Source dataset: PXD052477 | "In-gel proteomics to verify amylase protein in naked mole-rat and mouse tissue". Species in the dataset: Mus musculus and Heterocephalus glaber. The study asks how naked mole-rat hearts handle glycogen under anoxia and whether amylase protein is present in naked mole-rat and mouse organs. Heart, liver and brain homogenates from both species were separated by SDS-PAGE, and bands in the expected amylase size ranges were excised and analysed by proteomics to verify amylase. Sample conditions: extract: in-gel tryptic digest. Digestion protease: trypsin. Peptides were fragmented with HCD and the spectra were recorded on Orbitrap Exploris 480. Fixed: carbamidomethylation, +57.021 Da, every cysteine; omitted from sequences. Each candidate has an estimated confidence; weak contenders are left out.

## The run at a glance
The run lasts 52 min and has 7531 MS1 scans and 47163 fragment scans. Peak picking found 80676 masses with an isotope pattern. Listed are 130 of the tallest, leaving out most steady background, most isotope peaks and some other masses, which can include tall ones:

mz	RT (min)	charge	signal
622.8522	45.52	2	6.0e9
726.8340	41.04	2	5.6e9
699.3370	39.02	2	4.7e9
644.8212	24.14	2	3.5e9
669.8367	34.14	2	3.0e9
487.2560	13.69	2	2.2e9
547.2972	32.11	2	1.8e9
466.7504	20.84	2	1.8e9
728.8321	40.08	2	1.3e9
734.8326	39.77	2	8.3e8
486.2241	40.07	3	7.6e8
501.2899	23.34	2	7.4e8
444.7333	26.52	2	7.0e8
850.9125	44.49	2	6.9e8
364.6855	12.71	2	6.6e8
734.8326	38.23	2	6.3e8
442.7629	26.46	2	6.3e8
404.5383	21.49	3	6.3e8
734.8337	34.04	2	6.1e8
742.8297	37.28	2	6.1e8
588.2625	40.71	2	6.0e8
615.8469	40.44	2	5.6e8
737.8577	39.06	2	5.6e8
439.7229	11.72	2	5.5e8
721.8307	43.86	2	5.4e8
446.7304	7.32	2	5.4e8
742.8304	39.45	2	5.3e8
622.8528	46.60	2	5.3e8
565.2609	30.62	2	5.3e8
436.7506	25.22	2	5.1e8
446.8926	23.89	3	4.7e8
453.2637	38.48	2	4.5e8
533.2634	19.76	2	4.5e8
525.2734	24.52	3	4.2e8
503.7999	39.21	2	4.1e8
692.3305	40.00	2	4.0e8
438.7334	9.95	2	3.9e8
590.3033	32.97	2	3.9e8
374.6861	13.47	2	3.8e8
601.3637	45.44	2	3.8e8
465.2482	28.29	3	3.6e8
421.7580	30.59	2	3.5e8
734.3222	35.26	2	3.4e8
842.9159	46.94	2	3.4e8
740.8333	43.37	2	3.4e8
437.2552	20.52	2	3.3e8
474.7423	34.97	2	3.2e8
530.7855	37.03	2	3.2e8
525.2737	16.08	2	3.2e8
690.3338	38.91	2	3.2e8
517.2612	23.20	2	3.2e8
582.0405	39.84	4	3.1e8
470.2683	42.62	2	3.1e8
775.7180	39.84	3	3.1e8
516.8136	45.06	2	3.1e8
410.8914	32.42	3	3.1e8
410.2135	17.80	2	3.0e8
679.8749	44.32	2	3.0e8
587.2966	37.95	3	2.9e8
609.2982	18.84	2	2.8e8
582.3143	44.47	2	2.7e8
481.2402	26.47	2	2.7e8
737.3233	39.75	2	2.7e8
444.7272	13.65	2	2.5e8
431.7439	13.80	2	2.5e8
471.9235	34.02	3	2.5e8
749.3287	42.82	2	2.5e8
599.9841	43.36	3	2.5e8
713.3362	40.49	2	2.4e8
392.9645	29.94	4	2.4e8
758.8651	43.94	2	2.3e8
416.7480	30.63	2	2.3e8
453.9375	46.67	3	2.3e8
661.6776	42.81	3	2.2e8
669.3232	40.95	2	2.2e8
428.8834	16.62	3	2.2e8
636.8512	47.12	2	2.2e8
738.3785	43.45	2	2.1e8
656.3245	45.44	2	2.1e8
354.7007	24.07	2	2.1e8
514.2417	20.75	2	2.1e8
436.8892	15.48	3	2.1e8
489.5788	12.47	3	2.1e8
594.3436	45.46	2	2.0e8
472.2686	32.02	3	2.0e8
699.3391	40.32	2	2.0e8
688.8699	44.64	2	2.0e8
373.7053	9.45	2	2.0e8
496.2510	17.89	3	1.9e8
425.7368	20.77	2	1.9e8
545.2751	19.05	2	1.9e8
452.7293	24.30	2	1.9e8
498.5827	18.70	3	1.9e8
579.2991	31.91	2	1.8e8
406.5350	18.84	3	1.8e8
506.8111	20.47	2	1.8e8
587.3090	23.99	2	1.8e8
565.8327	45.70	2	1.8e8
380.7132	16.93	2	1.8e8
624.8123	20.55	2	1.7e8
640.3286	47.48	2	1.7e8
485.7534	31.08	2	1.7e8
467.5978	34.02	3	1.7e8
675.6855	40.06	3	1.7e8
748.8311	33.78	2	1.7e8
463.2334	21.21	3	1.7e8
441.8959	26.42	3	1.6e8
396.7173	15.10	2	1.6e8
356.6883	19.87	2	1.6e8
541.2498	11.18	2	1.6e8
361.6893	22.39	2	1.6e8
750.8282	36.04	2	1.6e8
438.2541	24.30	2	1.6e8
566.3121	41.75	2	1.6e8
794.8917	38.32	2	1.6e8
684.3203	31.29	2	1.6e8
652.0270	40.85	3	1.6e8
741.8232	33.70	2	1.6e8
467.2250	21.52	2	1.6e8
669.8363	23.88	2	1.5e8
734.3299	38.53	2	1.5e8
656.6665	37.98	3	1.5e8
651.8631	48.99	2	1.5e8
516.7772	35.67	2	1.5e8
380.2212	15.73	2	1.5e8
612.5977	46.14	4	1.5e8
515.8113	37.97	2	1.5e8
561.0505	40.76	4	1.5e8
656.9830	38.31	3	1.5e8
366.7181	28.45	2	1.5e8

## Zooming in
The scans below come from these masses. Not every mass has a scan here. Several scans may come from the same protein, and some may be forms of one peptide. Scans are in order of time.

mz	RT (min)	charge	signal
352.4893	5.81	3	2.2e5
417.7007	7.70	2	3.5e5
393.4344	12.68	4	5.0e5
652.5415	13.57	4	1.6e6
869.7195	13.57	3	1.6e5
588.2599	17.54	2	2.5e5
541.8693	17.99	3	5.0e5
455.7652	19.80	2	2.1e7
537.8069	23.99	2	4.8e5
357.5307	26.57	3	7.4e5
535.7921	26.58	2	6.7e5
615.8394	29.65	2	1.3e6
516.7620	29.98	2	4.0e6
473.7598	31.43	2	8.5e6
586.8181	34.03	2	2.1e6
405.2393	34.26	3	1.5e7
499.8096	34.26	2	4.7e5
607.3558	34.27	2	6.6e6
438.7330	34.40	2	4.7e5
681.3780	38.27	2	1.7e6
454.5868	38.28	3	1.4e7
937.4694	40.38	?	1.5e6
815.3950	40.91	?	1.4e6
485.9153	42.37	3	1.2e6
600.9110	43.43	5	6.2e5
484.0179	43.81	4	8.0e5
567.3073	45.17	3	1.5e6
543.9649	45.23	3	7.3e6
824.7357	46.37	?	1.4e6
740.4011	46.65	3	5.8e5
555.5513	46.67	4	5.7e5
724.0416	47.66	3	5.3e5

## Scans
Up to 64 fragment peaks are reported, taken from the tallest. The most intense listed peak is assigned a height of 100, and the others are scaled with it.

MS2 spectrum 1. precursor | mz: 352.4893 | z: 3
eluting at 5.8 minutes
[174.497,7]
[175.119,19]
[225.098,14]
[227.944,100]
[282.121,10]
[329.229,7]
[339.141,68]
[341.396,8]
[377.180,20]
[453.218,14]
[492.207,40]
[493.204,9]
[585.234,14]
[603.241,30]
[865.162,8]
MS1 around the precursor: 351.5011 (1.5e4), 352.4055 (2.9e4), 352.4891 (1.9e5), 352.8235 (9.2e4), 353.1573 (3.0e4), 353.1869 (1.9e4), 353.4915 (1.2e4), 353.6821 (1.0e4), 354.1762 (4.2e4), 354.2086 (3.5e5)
ID: SHGGPQDSDR
ID confidence: 99%
Protein: Copper chaperone for superoxide dismutase (CCS, G5BWZ0, Heterocephalus glaber)
Peak labels:
175.119 y1
377.180 y3
492.207 y4
225.098 b2
282.121 b3
339.141 b4
603.241 y5-NH3

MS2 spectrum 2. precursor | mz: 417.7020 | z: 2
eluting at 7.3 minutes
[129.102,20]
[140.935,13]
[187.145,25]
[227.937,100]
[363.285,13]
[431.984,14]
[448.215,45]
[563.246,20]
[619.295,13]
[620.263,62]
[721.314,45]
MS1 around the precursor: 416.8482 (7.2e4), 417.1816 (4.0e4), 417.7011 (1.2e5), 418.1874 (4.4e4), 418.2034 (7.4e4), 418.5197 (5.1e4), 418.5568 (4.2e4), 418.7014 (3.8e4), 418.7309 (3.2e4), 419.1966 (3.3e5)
ID: ITGN[Deamidated]SGER
ID confidence: 99%
Protein: Copper chaperone for superoxide dismutase (CCS, G5BWZ0, Heterocephalus glaber)
Peak labels:
448.215 y4
563.246 y5
620.263 y6
721.314 y7
187.145 a2

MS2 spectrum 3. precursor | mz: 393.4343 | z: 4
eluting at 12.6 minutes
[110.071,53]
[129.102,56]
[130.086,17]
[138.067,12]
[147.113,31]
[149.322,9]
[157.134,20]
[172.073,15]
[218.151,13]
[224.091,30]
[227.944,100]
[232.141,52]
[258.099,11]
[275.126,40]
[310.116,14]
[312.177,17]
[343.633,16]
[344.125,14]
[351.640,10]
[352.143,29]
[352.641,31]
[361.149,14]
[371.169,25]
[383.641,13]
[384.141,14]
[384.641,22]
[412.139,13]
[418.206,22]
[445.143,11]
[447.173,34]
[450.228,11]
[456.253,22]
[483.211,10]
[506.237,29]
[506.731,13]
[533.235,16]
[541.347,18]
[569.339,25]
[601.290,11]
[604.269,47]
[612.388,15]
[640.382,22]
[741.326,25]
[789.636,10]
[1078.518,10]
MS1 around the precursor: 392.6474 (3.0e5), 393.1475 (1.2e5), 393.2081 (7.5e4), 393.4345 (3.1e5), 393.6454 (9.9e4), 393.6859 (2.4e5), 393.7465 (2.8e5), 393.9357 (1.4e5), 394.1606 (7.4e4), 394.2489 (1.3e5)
ID: HHGDLGNVHADADGR
ID confidence: 99%
Protein: Copper chaperone for superoxide dismutase (CCS, G5BWZ0, Heterocephalus glaber)
Peak labels:
232.141 y2
418.206 y4
533.235 y5
604.269 y6
741.326 y7
371.169 y7²⁺
506.237 y10²⁺
275.126 b2
138.067 b2²⁺
447.173 b4
224.091 b4²⁺
310.116 internal HGD
110.071 imm(H)

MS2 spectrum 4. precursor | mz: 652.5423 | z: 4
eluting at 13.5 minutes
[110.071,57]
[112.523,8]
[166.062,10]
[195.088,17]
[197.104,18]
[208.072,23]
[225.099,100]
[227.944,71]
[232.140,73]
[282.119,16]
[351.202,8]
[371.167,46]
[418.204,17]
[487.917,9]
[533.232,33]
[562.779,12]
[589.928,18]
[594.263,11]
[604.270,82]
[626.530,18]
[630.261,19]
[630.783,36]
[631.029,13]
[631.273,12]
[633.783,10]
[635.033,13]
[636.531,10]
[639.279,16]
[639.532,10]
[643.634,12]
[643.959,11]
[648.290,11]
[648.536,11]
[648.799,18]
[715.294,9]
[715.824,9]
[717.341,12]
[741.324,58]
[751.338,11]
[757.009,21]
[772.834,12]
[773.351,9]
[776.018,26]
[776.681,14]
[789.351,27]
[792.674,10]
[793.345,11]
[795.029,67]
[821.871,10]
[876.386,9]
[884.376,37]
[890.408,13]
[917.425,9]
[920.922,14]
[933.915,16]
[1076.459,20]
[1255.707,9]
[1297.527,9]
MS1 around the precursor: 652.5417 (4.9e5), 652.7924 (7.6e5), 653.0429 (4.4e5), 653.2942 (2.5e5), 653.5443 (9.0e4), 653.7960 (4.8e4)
Relative to scan 3, the neutral mass is about 1036.43 Da heavier. Recurring here: that scan's y2, y4, y5, y6, y7 and y7²⁺.
ID: SHGGPQDSDRHHGDLGNVHADADGR
ID confidence: 99%
Protein: Copper chaperone for superoxide dismutase (CCS, G5BWZ0, Heterocephalus glaber)
Peak labels:
232.140 y2
418.204 y4
533.232 y5
604.270 y6
741.324 y7
371.167 y7²⁺
562.779 y11²⁺
648.799 y13²⁺
717.341 y14²⁺
643.634 y18³⁺
757.009 y21³⁺
776.018 y22³⁺
795.029 y23³⁺
630.783 y24⁴⁺
225.099 b2
282.119 b3
884.376 b17²⁺
589.928 b17³⁺
933.915 b18²⁺
792.674 b23³⁺
197.104 a2
648.290 p-NH3⁴⁺
195.088 internal HG
110.071 imm(H)
631.029 y24⁴⁺ iso1
648.536 p-NH3⁴⁺ iso1

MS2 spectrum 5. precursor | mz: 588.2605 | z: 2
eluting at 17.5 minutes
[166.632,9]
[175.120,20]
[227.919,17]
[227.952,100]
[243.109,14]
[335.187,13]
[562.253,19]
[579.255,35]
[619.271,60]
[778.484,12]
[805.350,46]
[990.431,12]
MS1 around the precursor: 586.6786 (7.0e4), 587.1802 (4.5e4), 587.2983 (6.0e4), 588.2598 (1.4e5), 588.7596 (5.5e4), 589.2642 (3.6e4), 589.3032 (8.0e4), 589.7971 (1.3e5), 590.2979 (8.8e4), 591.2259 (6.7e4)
ID: QGGQWGEEER
ID confidence: 99%
Protein: Galectin (LGALS4, A0A0P6J7J4, Heterocephalus glaber)
Peak labels:
175.120 y1
562.253 y4
619.271 y5
805.350 y6
990.431 y8
243.109 b3
579.255 p-H2O²⁺

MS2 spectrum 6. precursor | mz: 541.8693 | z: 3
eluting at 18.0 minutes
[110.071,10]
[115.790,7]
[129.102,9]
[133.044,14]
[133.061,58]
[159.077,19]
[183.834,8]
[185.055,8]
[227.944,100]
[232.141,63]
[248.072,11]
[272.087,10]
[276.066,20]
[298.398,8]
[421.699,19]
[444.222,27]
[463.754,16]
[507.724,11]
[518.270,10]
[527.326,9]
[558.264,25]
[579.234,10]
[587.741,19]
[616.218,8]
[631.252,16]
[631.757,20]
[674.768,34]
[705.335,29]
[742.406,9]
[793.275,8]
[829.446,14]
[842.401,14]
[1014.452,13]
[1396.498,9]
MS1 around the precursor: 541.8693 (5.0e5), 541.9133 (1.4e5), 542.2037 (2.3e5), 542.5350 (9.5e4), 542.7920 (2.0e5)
ID: DCSSCGDHFNPDGR
ID confidence: 99%
Protein: Copper chaperone for superoxide dismutase (CCS, G5BWZ0, Heterocephalus glaber)
Peak labels:
232.141 y2
444.222 y4
558.264 y5
705.335 y6
842.401 y7
421.699 y7²⁺
1014.452 y9
507.724 y9²⁺
587.741 y10²⁺
631.252 y11²⁺
674.768 y12²⁺
276.066 b2
579.234 y10-NH3²⁺
248.072 a2
110.071 imm(H)
133.044 imm(C(cam))
631.757 y11²⁺ iso1

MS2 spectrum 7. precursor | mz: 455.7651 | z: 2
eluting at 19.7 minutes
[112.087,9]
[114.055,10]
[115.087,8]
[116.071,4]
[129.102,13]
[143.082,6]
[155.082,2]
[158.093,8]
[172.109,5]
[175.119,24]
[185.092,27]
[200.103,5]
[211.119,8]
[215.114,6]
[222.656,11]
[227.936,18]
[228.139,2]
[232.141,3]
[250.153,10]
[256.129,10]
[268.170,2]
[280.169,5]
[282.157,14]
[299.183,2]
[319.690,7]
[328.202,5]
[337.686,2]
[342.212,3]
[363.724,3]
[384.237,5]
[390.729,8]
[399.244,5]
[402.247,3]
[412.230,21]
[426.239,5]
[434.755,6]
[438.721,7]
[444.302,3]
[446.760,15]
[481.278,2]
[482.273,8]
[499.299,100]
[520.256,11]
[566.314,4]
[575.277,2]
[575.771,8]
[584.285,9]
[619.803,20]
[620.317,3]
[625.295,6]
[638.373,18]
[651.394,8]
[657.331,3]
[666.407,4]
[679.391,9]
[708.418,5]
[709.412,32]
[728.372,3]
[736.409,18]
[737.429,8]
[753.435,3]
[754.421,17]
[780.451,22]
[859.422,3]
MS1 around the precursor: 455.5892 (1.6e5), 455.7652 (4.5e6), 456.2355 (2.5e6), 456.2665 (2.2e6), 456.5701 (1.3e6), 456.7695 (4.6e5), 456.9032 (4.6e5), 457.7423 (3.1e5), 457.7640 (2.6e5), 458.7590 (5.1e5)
ID: [Acetyl]-AAARPGLGR
ID confidence: 99%
Protein: Isochorismatase domain-containing protein 2 isoform X1 (Isoc2, G5BVZ0, Heterocephalus glaber)
Peak labels:
175.119 y1
232.141 y2
402.247 y4
499.299 y5
250.153 y5²⁺
328.202 y6²⁺
363.724 y7²⁺
399.244 y8²⁺
114.055 b1
185.092 b2
256.129 b3
412.230 b4
566.314 b6
679.391 b7
736.409 b8
158.093 y1-NH3
215.114 y2-NH3
384.237 y4-H2O
482.273 y5-NH3
638.373 y6-NH3
319.690 y6-NH3²⁺
709.412 y7-NH3
780.451 y8-NH3
390.729 y8-NH3²⁺
228.139 a3
651.394 a7
708.418 a8
446.760 p-H2O²⁺
115.087 internal AA-CO
143.082 internal AA
155.082 internal PG
299.183 internal AAR
112.087 imm(R-NH3)

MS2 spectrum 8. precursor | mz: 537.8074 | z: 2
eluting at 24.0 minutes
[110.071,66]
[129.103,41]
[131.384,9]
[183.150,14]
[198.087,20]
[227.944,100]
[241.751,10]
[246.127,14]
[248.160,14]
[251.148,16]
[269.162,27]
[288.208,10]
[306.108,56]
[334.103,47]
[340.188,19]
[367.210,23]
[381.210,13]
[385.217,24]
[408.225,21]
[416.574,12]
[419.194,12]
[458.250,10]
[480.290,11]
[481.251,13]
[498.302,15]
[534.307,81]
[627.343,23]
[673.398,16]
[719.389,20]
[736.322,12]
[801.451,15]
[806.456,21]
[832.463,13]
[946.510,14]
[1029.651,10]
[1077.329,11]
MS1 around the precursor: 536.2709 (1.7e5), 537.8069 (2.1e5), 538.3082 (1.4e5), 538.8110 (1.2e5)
ID: KNLGQPPAHL
ID confidence: 99%
Protein: Copper chaperone for superoxide dismutase (CCS, G5BWZ0, Heterocephalus glaber)
Peak labels:
269.162 y2
534.307 y5
719.389 y7
832.463 y8
946.510 y9
806.456 b8
408.225 y8-NH3²⁺
110.071 imm(H)

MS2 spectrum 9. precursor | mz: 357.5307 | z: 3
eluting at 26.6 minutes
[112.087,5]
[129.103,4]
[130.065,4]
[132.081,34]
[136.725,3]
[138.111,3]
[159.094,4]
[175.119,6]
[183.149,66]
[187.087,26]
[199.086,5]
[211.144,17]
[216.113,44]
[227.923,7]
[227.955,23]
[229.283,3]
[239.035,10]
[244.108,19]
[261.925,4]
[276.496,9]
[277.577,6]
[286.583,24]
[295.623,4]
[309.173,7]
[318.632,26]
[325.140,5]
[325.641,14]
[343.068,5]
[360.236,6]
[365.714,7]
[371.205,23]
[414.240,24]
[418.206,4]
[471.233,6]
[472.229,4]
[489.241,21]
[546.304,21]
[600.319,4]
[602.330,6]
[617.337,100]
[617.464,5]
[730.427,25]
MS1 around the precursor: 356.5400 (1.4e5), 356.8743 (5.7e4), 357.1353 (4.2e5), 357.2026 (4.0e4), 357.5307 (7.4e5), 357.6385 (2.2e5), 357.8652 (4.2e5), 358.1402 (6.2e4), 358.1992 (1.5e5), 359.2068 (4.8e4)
ID: GWPIAGEGRK
ID confidence: 99%
Protein: Copper chaperone for superoxide dismutase (CCS, G5BWZ0, Heterocephalus glaber)
Peak labels:
360.236 y3
546.304 y5
617.337 y6
309.173 y6²⁺
730.427 y7
365.714 y7²⁺
414.240 y8²⁺
276.496 y8³⁺
244.108 b2
129.103 y1-H2O
600.319 y6-NH3
216.113 a2
183.149 internal PI-CO
211.144 internal PI
112.087 imm(R-NH3)
159.094 imm(W)

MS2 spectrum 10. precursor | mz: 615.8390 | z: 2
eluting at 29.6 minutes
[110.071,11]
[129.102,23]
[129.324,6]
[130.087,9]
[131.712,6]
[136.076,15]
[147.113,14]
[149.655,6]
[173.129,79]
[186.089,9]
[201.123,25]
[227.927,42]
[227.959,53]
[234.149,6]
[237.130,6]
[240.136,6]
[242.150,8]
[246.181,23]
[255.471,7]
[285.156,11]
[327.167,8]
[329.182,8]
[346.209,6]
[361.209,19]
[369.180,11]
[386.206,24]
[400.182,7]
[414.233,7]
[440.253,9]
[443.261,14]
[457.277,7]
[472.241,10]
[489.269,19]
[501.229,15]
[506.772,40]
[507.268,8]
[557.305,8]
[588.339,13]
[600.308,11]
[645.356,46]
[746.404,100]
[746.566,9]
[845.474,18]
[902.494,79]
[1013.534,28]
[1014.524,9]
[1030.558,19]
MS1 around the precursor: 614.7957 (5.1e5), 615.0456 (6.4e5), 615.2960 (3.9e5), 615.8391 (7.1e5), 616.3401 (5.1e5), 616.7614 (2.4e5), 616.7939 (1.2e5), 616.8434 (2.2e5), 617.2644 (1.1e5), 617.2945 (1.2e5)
ID: SLQGVTGVQDVK
ID confidence: 99%
Protein: Copper chaperone for superoxide dismutase (CCS, G5BWZ0, Heterocephalus glaber)
Peak labels:
147.113 y1
246.181 y2
361.209 y3
489.269 y4
588.339 y5
645.356 y6
746.404 y7
845.474 y8
902.494 y9
1030.558 y10
201.123 b2
329.182 b3
386.206 b4
129.102 y1-H2O
130.087 y1-NH3
472.241 y4-NH3
414.233 y8-H2O²⁺
1013.534 y10-NH3
506.772 y10-H2O²⁺
507.268 y10-NH3²⁺
369.180 b4-NH3
173.129 a2
186.089 internal QG
242.150 internal LQ
285.156 internal QGV
400.182 internal GVQD

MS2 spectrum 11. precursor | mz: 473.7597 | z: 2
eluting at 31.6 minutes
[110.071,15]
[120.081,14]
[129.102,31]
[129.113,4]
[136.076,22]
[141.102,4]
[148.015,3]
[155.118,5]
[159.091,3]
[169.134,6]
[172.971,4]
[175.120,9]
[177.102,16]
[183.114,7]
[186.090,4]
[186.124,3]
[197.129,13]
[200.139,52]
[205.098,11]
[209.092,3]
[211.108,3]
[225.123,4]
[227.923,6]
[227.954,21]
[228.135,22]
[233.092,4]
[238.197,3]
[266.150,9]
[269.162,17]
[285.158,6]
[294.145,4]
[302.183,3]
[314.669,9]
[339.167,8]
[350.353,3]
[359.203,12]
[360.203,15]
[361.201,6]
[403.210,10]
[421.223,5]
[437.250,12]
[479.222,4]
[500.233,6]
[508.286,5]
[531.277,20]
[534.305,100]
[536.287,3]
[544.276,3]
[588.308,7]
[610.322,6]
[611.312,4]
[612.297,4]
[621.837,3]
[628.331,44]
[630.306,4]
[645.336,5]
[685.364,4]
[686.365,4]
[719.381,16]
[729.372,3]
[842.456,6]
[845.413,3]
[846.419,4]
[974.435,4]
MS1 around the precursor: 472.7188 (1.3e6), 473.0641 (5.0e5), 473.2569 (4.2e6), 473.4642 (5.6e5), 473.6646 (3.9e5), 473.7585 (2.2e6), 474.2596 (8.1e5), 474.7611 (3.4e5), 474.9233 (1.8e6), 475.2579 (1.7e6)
Compared with scan 8, the neutral mass is about 128.10 Da lighter. Recurring here: scan 8's y2, y5 and y7.
ID: NLGQPPAHL
ID confidence: 75%
Protein: Copper chaperone for superoxide dismutase (CCS, G5BWZ0, Heterocephalus glaber), if the peptide is right
Peak labels:
269.162 y2
437.250 y4
534.305 y5
719.381 y7
228.135 b2
285.158 b3
645.336 y6-NH3
211.108 b2-NH3
200.139 a2
266.150 internal PPA
403.210 internal PPAH
110.071 imm(H)

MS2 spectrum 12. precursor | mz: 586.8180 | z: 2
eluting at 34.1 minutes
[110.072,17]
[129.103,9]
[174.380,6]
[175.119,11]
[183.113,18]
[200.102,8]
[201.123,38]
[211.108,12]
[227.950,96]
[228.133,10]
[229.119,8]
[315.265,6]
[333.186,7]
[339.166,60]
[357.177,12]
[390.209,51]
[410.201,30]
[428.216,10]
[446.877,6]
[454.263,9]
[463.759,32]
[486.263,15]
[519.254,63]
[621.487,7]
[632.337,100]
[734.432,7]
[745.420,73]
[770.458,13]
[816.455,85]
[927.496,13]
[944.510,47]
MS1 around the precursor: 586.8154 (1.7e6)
ID: EVQALLEGTGR
ID confidence: 99%
Protein: Copper chaperone for superoxide dismutase (CCS, G5BWZ0, Heterocephalus glaber)
Peak labels:
175.119 y1
333.186 y3
390.209 y4
519.254 y5
632.337 y6
745.420 y7
816.455 y8
944.510 y9
229.119 b2
357.177 b3
428.216 b4
927.496 y9-NH3
463.759 y9-H2O²⁺
211.108 b2-H2O
339.166 b3-H2O
410.201 b4-H2O
201.123 a2
200.102 internal QA
228.133 internal VQ

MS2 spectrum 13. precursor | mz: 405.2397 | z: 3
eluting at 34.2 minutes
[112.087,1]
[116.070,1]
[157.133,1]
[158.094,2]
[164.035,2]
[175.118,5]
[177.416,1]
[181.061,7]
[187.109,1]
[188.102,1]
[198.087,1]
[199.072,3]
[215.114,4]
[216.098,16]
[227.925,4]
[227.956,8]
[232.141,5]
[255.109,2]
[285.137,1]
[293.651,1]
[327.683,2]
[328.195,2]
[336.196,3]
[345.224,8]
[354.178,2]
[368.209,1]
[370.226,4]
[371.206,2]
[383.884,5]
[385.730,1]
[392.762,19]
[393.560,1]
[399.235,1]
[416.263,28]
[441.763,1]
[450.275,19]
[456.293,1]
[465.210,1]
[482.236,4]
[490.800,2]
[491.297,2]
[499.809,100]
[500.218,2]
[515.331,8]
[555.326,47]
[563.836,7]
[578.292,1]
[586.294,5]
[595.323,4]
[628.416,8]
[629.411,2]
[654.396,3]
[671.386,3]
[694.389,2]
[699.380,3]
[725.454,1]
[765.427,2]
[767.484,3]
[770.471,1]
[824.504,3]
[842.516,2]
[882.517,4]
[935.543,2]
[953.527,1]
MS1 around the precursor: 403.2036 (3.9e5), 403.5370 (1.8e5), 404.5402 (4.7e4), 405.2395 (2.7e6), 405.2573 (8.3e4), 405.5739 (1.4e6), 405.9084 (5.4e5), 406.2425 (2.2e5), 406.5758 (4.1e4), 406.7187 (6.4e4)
ID: SQVDRLVALGR
ID confidence: 99%
Protein: Isochorismatase domain-containing protein 2 isoform X1 (Isoc2, G5BVZ0, Heterocephalus glaber)
Peak labels:
175.118 y1
232.141 y2
345.224 y3
416.263 y4
515.331 y5
628.416 y6
392.762 y7²⁺
450.275 y8²⁺
499.809 y9²⁺
563.836 y10²⁺
216.098 b2
586.294 b5
293.651 b5²⁺
699.380 b6
158.094 y1-NH3
215.114 y2-NH3
328.195 y3-NH3
767.484 y7-NH3
882.517 y8-NH3
441.763 y8-NH3²⁺
490.800 y9-H2O²⁺
491.297 y9-NH3²⁺
555.326 y10-NH3²⁺
198.087 b2-H2O
199.072 b2-NH3
285.137 b5-NH3²⁺
188.102 a2
671.386 a6
399.235 p-H2O³⁺
371.206 internal VDR
112.087 imm(R-NH3)

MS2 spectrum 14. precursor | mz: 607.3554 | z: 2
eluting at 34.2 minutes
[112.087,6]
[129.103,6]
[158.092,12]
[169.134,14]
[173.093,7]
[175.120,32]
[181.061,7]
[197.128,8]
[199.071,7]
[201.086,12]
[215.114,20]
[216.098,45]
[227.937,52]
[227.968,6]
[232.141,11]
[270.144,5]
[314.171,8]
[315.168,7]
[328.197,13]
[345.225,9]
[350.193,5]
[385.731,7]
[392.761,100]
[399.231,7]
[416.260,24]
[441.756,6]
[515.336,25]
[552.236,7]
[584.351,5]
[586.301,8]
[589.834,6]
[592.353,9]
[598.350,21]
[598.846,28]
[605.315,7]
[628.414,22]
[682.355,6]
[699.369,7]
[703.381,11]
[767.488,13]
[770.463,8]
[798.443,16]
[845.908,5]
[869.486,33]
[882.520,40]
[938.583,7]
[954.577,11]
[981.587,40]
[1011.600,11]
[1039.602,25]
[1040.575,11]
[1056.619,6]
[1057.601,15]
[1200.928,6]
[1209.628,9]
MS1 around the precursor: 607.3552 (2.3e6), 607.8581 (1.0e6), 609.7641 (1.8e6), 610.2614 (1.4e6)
The same neutral mass as scan 13, at another charge and at about the same time. Shared peaks include that scan's b6, y1, y2, y3, y4, y5, y6 and y7²⁺.
ID: SQVDRLVALGR
ID confidence: 99%
Protein: Isochorismatase domain-containing protein 2 isoform X1 (Isoc2, G5BVZ0, Heterocephalus glaber)
Peak labels:
175.120 y1
232.141 y2
345.225 y3
416.260 y4
515.336 y5
628.414 y6
392.761 y7²⁺
216.098 b2
315.168 b3
586.301 b5
699.369 b6
350.193 b6²⁺
798.443 b7
869.486 b8
1039.602 b10
158.092 y1-NH3
215.114 y2-NH3
328.197 y3-NH3
399.231 y4-NH3
767.488 y7-NH3
882.520 y8-NH3
441.756 y8-NH3²⁺
981.587 y9-NH3
199.071 b2-NH3
682.355 b6-NH3
1011.600 a10
598.350 p-H2O²⁺
598.846 p-NH3²⁺
112.087 imm(R-NH3)

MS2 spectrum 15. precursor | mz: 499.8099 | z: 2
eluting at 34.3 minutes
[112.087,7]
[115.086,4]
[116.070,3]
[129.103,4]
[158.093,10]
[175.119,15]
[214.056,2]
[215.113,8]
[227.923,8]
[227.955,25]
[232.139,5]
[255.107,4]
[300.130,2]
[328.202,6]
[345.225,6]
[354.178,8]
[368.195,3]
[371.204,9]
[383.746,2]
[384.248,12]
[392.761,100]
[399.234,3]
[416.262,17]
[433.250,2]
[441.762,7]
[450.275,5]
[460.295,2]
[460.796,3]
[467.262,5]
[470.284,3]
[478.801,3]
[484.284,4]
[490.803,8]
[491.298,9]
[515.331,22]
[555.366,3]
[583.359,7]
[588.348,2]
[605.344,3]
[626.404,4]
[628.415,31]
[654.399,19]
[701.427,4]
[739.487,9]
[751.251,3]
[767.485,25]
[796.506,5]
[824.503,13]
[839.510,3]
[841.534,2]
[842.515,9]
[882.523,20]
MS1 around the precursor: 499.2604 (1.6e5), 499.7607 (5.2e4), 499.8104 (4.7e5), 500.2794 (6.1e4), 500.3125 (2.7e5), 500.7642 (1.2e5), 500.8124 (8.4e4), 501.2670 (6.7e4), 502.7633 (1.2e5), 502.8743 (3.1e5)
Compared with scan 14, the neutral mass is about 215.09 Da lighter. The two peak together, so the shorter may have broken off the longer in the ion source. Recurring here: scan 14's y1, y2, y3, y4, y5, y6 and y7²⁺. Shifted by that mass: that scan's b5 to 371.204 (b3 here), b6 to 484.284 (b4 here), b7 to 583.359 (b5 here), b8 to 654.399 (b6 here), b10 to 824.503 (b8 here).
ID: VDRLVALGR
ID confidence: 99%
Protein: Isochorismatase domain-containing protein 2 isoform X1 (Isoc2, G5BVZ0, Heterocephalus glaber)
Peak labels:
175.119 y1
232.139 y2
345.225 y3
416.262 y4
515.331 y5
628.415 y6
392.761 y7²⁺
450.275 y8²⁺
371.204 b3
484.284 b4
583.359 b5
654.399 b6
767.485 b7
384.248 b7²⁺
824.503 b8
158.093 y1-NH3
215.113 y2-NH3
328.202 y3-NH3
399.234 y4-NH3
882.523 y8-NH3
441.762 y8-NH3²⁺
354.178 b3-NH3
467.262 b4-NH3
555.366 a5
626.404 a6
739.487 a7
796.506 a8
490.803 p-H2O²⁺
491.298 p-NH3²⁺
112.087 imm(R-NH3)

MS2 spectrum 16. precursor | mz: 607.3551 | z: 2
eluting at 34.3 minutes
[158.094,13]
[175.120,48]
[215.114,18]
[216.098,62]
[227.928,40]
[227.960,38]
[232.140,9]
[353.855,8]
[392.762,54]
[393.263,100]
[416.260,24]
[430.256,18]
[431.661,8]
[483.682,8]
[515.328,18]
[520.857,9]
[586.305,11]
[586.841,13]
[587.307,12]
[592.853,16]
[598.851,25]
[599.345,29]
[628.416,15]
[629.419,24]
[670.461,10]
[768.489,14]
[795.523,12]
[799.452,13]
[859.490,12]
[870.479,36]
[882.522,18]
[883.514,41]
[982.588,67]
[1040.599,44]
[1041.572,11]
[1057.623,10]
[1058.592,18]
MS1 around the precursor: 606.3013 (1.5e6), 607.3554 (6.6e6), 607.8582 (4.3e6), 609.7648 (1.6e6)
Same precursor as scan 14 and at about the same time. Shared peaks include scan 14's b2, b5, y1, y2, y4, y5, y6 and y7²⁺.
ID: SQVDRLVALGR
ID confidence: 99%
Protein: Isochorismatase domain-containing protein 2 isoform X1 (Isoc2, G5BVZ0, Heterocephalus glaber)
Peak labels:
175.120 y1
232.140 y2
416.260 y4
515.328 y5
628.416 y6
392.762 y7²⁺
216.098 b2
586.305 b5
158.094 y1-NH3
215.114 y2-NH3
882.522 y8-NH3
598.851 p-NH3²⁺

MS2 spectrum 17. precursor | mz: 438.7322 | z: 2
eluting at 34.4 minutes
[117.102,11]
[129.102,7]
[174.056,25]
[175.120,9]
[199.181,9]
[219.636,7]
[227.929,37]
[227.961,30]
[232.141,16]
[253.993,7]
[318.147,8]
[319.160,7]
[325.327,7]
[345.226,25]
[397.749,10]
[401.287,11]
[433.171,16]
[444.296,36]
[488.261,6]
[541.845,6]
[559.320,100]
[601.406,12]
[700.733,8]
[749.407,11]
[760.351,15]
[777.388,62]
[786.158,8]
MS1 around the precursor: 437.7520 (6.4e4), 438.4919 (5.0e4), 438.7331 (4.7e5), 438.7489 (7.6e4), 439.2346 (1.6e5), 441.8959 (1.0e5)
ID: VW[Dioxidation]DVIGR
ID confidence: 90%
Protein: Copper chaperone for superoxide dismutase (CCS, G5BWZ0, Heterocephalus glaber)
Peak labels:
175.120 y1
232.141 y2
345.226 y3
444.296 y4
559.320 y5
777.388 y6
318.147 b2
433.171 b3
760.351 y6-NH3

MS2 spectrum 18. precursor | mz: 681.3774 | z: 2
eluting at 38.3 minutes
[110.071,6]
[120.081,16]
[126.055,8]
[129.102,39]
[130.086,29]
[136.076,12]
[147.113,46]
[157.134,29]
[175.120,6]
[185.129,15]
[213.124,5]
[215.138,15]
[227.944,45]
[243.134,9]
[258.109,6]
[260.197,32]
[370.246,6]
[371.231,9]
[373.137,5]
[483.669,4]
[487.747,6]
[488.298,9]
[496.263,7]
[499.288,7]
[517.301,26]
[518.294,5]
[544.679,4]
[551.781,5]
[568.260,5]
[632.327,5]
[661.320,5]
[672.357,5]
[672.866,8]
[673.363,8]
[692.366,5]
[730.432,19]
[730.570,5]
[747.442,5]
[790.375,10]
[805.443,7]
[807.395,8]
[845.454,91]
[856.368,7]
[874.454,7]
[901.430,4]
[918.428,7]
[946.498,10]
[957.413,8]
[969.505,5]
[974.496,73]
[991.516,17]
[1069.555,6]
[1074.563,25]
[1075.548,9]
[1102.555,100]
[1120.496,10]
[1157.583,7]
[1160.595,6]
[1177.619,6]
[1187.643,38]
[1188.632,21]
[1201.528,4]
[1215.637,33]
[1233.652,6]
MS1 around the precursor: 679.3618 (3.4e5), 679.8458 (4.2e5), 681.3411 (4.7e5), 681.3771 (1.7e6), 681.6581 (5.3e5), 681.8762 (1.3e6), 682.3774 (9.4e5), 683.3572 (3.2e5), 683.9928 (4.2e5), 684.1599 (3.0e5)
ID: AIFRIEDEQLK
ID confidence: 99%
Protein: Copper chaperone for superoxide dismutase (CCS, G5BWZ0, Heterocephalus glaber)
Peak labels:
147.113 y1
260.197 y2
517.301 y4
632.327 y5
874.454 y7
1177.619 y9
185.129 b2
488.298 b4
730.432 b6
845.454 b7
974.496 b8
487.747 b8²⁺
1102.555 b9
551.781 b9²⁺
1215.637 b10
129.102 y1-H2O
130.086 y1-NH3
370.246 y3-H2O
371.231 y3-NH3
499.288 y4-H2O
1160.595 y9-NH3
157.134 a2
946.498 a8
1074.563 a9
1187.643 a10
672.866 p-NH3²⁺
215.138 internal IE-CO
243.134 internal IE
258.109 internal EQ
373.137 internal DEQ
120.081 imm(F)
673.363 p-NH3²⁺ iso1

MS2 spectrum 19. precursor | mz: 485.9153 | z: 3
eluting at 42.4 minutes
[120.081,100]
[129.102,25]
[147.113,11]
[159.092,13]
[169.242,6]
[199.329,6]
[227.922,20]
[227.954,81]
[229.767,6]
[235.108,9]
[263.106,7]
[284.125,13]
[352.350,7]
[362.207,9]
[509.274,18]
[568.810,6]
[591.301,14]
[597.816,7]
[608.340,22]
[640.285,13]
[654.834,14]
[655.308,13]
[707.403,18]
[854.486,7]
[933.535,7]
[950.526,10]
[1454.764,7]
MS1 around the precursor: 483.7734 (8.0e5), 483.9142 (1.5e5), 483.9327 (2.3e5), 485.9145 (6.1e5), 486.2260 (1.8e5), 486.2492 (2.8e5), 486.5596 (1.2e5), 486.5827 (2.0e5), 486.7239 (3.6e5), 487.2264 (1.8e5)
ID: FDGWDKVVFNTK
ID confidence: 99%
Protein: Galectin (LGALS4, A0A0P6J7J4, Heterocephalus glaber)
Peak labels:
147.113 y1
362.207 y3
509.274 y4
608.340 y5
707.403 y6
950.526 y8
568.810 y9²⁺
654.834 y11²⁺
263.106 b2
655.308 b11²⁺
129.102 y1-H2O
235.108 a2
120.081 imm(F)
159.092 imm(W)

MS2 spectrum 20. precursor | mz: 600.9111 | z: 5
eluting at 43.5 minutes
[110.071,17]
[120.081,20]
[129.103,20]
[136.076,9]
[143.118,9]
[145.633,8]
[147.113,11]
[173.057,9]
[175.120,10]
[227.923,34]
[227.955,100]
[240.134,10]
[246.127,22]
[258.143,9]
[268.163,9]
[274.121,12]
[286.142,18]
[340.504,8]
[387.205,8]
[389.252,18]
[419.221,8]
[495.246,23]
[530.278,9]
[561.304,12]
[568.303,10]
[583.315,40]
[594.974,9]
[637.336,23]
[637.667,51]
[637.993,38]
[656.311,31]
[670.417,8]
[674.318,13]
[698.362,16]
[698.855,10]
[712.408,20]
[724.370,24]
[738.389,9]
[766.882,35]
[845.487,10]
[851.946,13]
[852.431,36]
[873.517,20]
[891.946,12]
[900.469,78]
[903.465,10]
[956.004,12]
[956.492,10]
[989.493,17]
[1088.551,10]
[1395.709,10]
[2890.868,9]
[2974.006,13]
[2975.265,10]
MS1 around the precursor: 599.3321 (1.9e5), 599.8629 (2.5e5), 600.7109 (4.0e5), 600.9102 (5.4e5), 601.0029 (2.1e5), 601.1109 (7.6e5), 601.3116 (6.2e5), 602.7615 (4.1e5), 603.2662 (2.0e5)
ID: CLIEGTIDGLQPGLHGLHVHQYGDLTR via the M+1 peak
ID confidence: 99%
Protein: Copper chaperone for superoxide dismutase (CCS, G5BWZ0, Heterocephalus glaber)
Peak labels:
175.120 y1
389.252 y3
561.304 y5
724.370 y6
852.431 y7
989.493 y8
495.246 y8²⁺
1088.551 y9
1395.709 y12
698.362 y12²⁺
766.882 y13²⁺
851.946 y15²⁺
568.303 y15³⁺
900.469 y16²⁺
738.389 y20³⁺
274.121 b2
387.205 b3
674.318 b6
956.492 b18²⁺
637.993 b18³⁺
891.946 y16-NH3²⁺
656.311 b6-H2O
246.127 a2
173.057 internal DG
286.142 internal IDG
110.071 imm(H)
136.076 imm(Y)

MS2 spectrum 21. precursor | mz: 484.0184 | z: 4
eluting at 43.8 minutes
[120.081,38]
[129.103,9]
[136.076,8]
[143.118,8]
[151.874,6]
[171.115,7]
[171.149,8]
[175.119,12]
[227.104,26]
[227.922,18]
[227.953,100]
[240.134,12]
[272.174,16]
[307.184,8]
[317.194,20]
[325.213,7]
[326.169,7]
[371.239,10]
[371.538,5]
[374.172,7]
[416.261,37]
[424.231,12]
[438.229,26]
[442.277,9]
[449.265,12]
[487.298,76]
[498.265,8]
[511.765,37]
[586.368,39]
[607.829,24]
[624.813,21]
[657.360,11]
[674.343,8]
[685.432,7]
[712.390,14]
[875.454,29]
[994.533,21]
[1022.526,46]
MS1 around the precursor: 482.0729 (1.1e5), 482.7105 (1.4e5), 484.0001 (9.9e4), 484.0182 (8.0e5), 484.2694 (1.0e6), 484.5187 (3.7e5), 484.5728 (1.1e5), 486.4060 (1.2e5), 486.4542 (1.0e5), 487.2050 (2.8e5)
ID: FRHSIAYFPEVVAVAAR
ID confidence: 99%
Protein: Isochorismatase domain-containing protein 2 isoform X1 (Isoc2, G5BVZ0, Heterocephalus glaber)
Peak labels:
175.119 y1
317.194 y3
416.261 y4
487.298 y5
586.368 y6
685.432 y7
712.390 b6
875.454 b7
438.229 b7²⁺
1022.526 b8
511.765 b8²⁺
624.813 b10²⁺
674.343 b11²⁺
994.533 a8
143.118 internal VA-CO
171.115 internal VA
227.104 internal PE
326.169 internal PEV
374.172 internal FPE
120.081 imm(F)
136.076 imm(Y)

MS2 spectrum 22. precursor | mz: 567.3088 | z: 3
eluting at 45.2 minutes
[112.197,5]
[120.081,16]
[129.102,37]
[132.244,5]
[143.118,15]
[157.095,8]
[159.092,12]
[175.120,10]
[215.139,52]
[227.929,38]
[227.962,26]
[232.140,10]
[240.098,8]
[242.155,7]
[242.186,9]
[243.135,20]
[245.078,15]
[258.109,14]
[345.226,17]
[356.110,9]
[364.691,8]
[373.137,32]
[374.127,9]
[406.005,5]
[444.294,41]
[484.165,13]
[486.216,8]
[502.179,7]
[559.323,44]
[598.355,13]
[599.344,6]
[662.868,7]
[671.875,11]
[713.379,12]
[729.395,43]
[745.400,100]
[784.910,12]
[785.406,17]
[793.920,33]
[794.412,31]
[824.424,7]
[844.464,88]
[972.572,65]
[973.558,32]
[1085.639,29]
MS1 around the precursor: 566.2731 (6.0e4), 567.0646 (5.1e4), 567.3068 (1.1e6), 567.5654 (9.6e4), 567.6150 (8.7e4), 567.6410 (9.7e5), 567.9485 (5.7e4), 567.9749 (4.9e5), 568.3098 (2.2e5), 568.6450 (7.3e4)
Relative to scan 17, the neutral mass is about 823.45 Da heavier. Recurring here: that scan's y1, y2, y3, y4 and y5.
ID: IEDEQLKVWDVIGR
ID confidence: 99%
Protein: Copper chaperone for superoxide dismutase (CCS, G5BWZ0, Heterocephalus glaber)
Peak labels:
175.120 y1
232.140 y2
345.226 y3
444.294 y4
559.323 y5
745.400 y6
844.464 y7
972.572 y8
1085.639 y9
671.875 y11²⁺
729.395 y12²⁺
793.920 y13²⁺
243.135 b2
364.691 y6-NH3²⁺
598.355 y10-H2O²⁺
662.868 y11-H2O²⁺
784.910 y13-H2O²⁺
785.406 y13-NH3²⁺
215.139 a2
240.098 internal EQ-H2O
242.186 internal LK
245.078 internal ED
258.109 internal EQ
373.137 internal DEQ
502.179 internal EDEQ
159.092 imm(W)

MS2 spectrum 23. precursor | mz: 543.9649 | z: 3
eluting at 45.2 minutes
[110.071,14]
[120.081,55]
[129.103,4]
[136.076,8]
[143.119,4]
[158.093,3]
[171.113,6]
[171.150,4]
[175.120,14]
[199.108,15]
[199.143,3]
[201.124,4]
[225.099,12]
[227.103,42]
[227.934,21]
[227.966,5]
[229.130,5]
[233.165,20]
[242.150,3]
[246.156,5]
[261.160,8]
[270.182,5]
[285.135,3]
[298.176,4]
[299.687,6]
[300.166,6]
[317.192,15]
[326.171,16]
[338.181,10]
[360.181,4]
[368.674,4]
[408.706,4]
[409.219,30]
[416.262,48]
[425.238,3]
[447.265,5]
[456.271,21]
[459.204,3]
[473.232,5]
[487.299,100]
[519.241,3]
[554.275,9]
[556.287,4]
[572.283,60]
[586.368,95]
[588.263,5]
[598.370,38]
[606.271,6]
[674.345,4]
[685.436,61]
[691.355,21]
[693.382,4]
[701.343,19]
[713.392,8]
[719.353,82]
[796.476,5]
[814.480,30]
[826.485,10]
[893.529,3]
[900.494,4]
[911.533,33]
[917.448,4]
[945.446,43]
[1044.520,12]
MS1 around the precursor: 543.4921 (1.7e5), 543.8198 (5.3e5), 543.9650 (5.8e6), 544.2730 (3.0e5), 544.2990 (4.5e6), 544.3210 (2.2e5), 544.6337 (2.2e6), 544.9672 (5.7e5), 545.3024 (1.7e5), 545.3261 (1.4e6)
Compared with scan 21, the neutral mass is about 303.17 Da lighter. The peaks in common include that scan's y1, y3, y4, y5, y6 and y7. Shifted by that mass, divided by the ion's charge: scan 21's b6 to 409.219 (b4 here), b7 to 572.283 (b5 here), b8 to 719.353 (b6 here), b8²⁺ to 360.181 (b6²⁺ here), b10²⁺ to 473.232 (b8²⁺ here).
ID: HSIAYFPEVVAVAAR
ID confidence: 99%
Protein: Isochorismatase domain-containing protein 2 isoform X1 (Isoc2, G5BVZ0, Heterocephalus glaber)
Peak labels:
175.120 y1
246.156 y2
317.192 y3
416.262 y4
487.299 y5
586.368 y6
685.436 y7
814.480 y8
911.533 y9
456.271 y9²⁺
225.099 b2
338.181 b3
409.219 b4
572.283 b5
719.353 b6
360.181 b6²⁺
408.706 b7²⁺
945.446 b8
473.232 b8²⁺
1044.520 b9
158.093 y1-NH3
229.130 y2-NH3
300.166 y3-NH3
796.476 y8-H2O
893.529 y9-H2O
447.265 y9-H2O²⁺
554.275 b5-H2O
701.343 b6-H2O
691.355 a6
917.448 a8
143.119 internal VA-CO
171.113 internal VA
171.150 internal VV-CO
199.108 internal PE-CO
199.143 internal VV
201.124 internal SI
227.103 internal PE
242.150 internal AVA
270.182 internal VVA
326.171 internal PEV
425.238 internal PEVV
110.071 imm(H)
120.081 imm(F)
136.076 imm(Y)

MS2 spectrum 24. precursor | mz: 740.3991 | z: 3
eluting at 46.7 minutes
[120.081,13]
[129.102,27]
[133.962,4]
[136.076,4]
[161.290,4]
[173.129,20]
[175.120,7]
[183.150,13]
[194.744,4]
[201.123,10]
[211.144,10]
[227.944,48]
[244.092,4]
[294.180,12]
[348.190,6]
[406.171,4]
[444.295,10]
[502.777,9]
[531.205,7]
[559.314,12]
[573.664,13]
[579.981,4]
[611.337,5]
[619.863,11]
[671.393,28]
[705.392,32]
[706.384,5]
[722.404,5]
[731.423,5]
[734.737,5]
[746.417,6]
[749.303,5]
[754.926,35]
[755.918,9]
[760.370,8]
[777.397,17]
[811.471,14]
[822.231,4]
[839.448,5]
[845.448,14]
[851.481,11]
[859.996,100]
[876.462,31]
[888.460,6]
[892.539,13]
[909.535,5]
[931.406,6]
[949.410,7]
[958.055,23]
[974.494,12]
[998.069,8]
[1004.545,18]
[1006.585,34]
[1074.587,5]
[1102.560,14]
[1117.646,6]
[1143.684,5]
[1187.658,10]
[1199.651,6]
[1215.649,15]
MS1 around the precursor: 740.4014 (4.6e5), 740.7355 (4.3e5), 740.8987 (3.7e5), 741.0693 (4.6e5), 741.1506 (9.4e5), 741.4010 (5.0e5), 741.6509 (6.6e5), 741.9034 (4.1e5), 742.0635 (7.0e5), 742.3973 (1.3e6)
Against scan 17, this peptide measures about 1342.73 Da heavier. Recurring here: that scan's y1, y4, y5 and y6.
ID: AIFRIEDEQLKVW[Dioxidation]DVIGR
ID confidence: 90%
Protein: Copper chaperone for superoxide dismutase (CCS, G5BWZ0, Heterocephalus glaber)
Peak labels:
175.120 y1
444.295 y4
559.314 y5
777.397 y6
876.462 y7
1004.545 y8
502.777 y8²⁺
1117.646 y9
1074.587 y17²⁺
845.448 b7
974.494 b8
1102.560 b9
1215.649 b10
888.460 b14²⁺
760.370 y6-NH3
734.737 p-NH3³⁺
120.081 imm(F)

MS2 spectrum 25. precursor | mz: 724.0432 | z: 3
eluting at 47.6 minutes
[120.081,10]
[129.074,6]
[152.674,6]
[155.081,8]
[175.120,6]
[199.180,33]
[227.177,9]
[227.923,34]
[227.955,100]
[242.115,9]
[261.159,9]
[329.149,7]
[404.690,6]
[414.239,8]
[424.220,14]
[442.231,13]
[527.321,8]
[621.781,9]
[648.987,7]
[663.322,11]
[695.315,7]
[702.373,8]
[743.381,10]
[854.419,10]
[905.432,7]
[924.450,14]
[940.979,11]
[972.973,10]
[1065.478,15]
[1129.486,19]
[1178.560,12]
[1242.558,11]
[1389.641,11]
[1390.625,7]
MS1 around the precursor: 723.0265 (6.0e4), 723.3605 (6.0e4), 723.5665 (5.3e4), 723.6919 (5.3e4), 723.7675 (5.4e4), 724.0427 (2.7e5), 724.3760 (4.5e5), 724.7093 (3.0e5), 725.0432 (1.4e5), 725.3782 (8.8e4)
ID: ILPGSSILFLCDM[Oxidation]QEKFR
ID confidence: 90%
Protein: Isochorismatase domain-containing protein 2 isoform X1 (Isoc2, G5BVZ0, Heterocephalus glaber)
Peak labels:
175.120 y1
854.419 y6
1129.486 y8
1242.558 y9
621.781 y9²⁺
1389.641 y10
695.315 y10²⁺
227.177 b2
1065.478 y8-CH4SO
1178.560 y9-CH4SO
663.322 y10-CH4SO²⁺
199.180 a2
242.115 internal PGS
442.231 internal PGSSI
120.081 imm(F)

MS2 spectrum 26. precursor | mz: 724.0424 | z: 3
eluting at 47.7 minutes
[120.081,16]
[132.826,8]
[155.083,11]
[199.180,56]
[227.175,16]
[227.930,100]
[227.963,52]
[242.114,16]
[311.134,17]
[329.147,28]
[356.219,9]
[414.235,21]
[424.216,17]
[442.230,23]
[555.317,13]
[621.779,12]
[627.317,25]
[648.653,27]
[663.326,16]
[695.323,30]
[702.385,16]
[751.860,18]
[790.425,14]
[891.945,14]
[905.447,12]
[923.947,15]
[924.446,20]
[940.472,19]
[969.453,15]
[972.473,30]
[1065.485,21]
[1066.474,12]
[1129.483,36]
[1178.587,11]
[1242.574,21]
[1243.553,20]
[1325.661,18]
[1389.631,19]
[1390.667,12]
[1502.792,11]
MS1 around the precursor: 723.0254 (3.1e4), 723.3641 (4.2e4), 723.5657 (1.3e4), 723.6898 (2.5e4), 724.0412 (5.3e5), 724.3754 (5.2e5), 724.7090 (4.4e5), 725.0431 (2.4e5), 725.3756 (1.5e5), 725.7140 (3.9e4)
Same precursor as scan 25 and at about the same time. The peaks in common include scan 25's b2, y8, y9, y9²⁺, y10 and y10²⁺.
ID: ILPGSSILFLCDM[Oxidation]QEKFR
ID confidence: 90%
Protein: Isochorismatase domain-containing protein 2 isoform X1 (Isoc2, G5BVZ0, Heterocephalus glaber)
Peak labels:
969.453 y7
1129.483 y8
1242.574 y9
621.779 y9²⁺
1389.631 y10
695.323 y10²⁺
751.860 y11²⁺
923.947 y15²⁺
972.473 y16²⁺
648.653 y16³⁺
227.175 b2
555.317 b6
790.425 y6-CH4SO
905.447 y7-CH4SO
1065.485 y8-CH4SO
891.945 y15-CH4SO²⁺
940.472 y16-CH4SO²⁺
199.180 a2
242.114 internal PGS
329.147 internal PGSS
442.230 internal PGSSI
120.081 imm(F)
924.446 y15²⁺ iso1

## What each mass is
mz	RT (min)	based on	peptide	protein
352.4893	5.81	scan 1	SHGGPQDSDR	CCS
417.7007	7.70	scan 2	ITGN[Deamidated]SGER	CCS
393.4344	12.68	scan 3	HHGDLGNVHADADGR	CCS
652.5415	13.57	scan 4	SHGGPQDSDRHHGDLGNVHADADGR	CCS
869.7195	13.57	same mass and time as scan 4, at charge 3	SHGGPQDSDRHHGDLGNVHADADGR	CCS
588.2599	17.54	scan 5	QGGQWGEEER	LGALS4
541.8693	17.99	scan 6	DCSSCGDHFNPDGR	CCS
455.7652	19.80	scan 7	[Acetyl]-AAARPGLGR	Isoc2
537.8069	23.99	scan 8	KNLGQPPAHL	CCS
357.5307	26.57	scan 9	GWPIAGEGRK	CCS
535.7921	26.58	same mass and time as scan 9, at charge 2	GWPIAGEGRK	CCS
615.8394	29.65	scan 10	SLQGVTGVQDVK	CCS
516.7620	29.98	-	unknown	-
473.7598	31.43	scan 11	NLGQPPAHL (uncertain)	CCS, if the peptide is right
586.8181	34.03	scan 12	EVQALLEGTGR	CCS
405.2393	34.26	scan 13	SQVDRLVALGR	Isoc2
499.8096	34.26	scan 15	VDRLVALGR	Isoc2
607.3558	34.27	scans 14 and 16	SQVDRLVALGR	Isoc2
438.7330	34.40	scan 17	VW[Dioxidation]DVIGR	CCS
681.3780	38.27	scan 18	AIFRIEDEQLK	CCS
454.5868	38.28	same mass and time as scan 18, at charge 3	AIFRIEDEQLK	CCS
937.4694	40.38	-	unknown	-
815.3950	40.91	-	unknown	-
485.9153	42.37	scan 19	FDGWDKVVFNTK	LGALS4
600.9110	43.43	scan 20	CLIEGTIDGLQPGLHGLHVHQYGDLTR via the M+1 peak	CCS
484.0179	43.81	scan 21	FRHSIAYFPEVVAVAAR	Isoc2
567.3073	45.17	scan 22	IEDEQLKVWDVIGR	CCS
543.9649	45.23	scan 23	HSIAYFPEVVAVAAR	Isoc2
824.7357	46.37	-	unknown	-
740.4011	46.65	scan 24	AIFRIEDEQLKVW[Dioxidation]DVIGR	CCS
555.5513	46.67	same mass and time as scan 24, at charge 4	AIFRIEDEQLKVW[Dioxidation]DVIGR	CCS
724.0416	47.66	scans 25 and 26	ILPGSSILFLCDM[Oxidation]QEKFR	Isoc2

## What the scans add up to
- Scans 1, 2, 3, 4, 6, 8, 9, 10, 12, 17, 18, 20, 22 and 24: 14 peptides of Copper chaperone for superoxide dismutase (CCS, G5BWZ0, Heterocephalus glaber). These scans cover residues 32-43, 61-71, 113-196, 217-224 and 256-274 of its 274 residues. Scan 11 may belong here too.
- Scans 5 and 19: 2 peptides of Galectin (LGALS4, A0A0P6J7J4, Heterocephalus glaber). These scans cover residues 68-89 of its 325 residues.
- Scans 7, 13, 14, 15, 16, 21, 23, 25 and 26: 6 peptides of Isochorismatase domain-containing protein 2 isoform X1 (Isoc2, G5BVZ0, Heterocephalus glaber). These scans cover residues 2-43 and 140-150 of its 204 residues.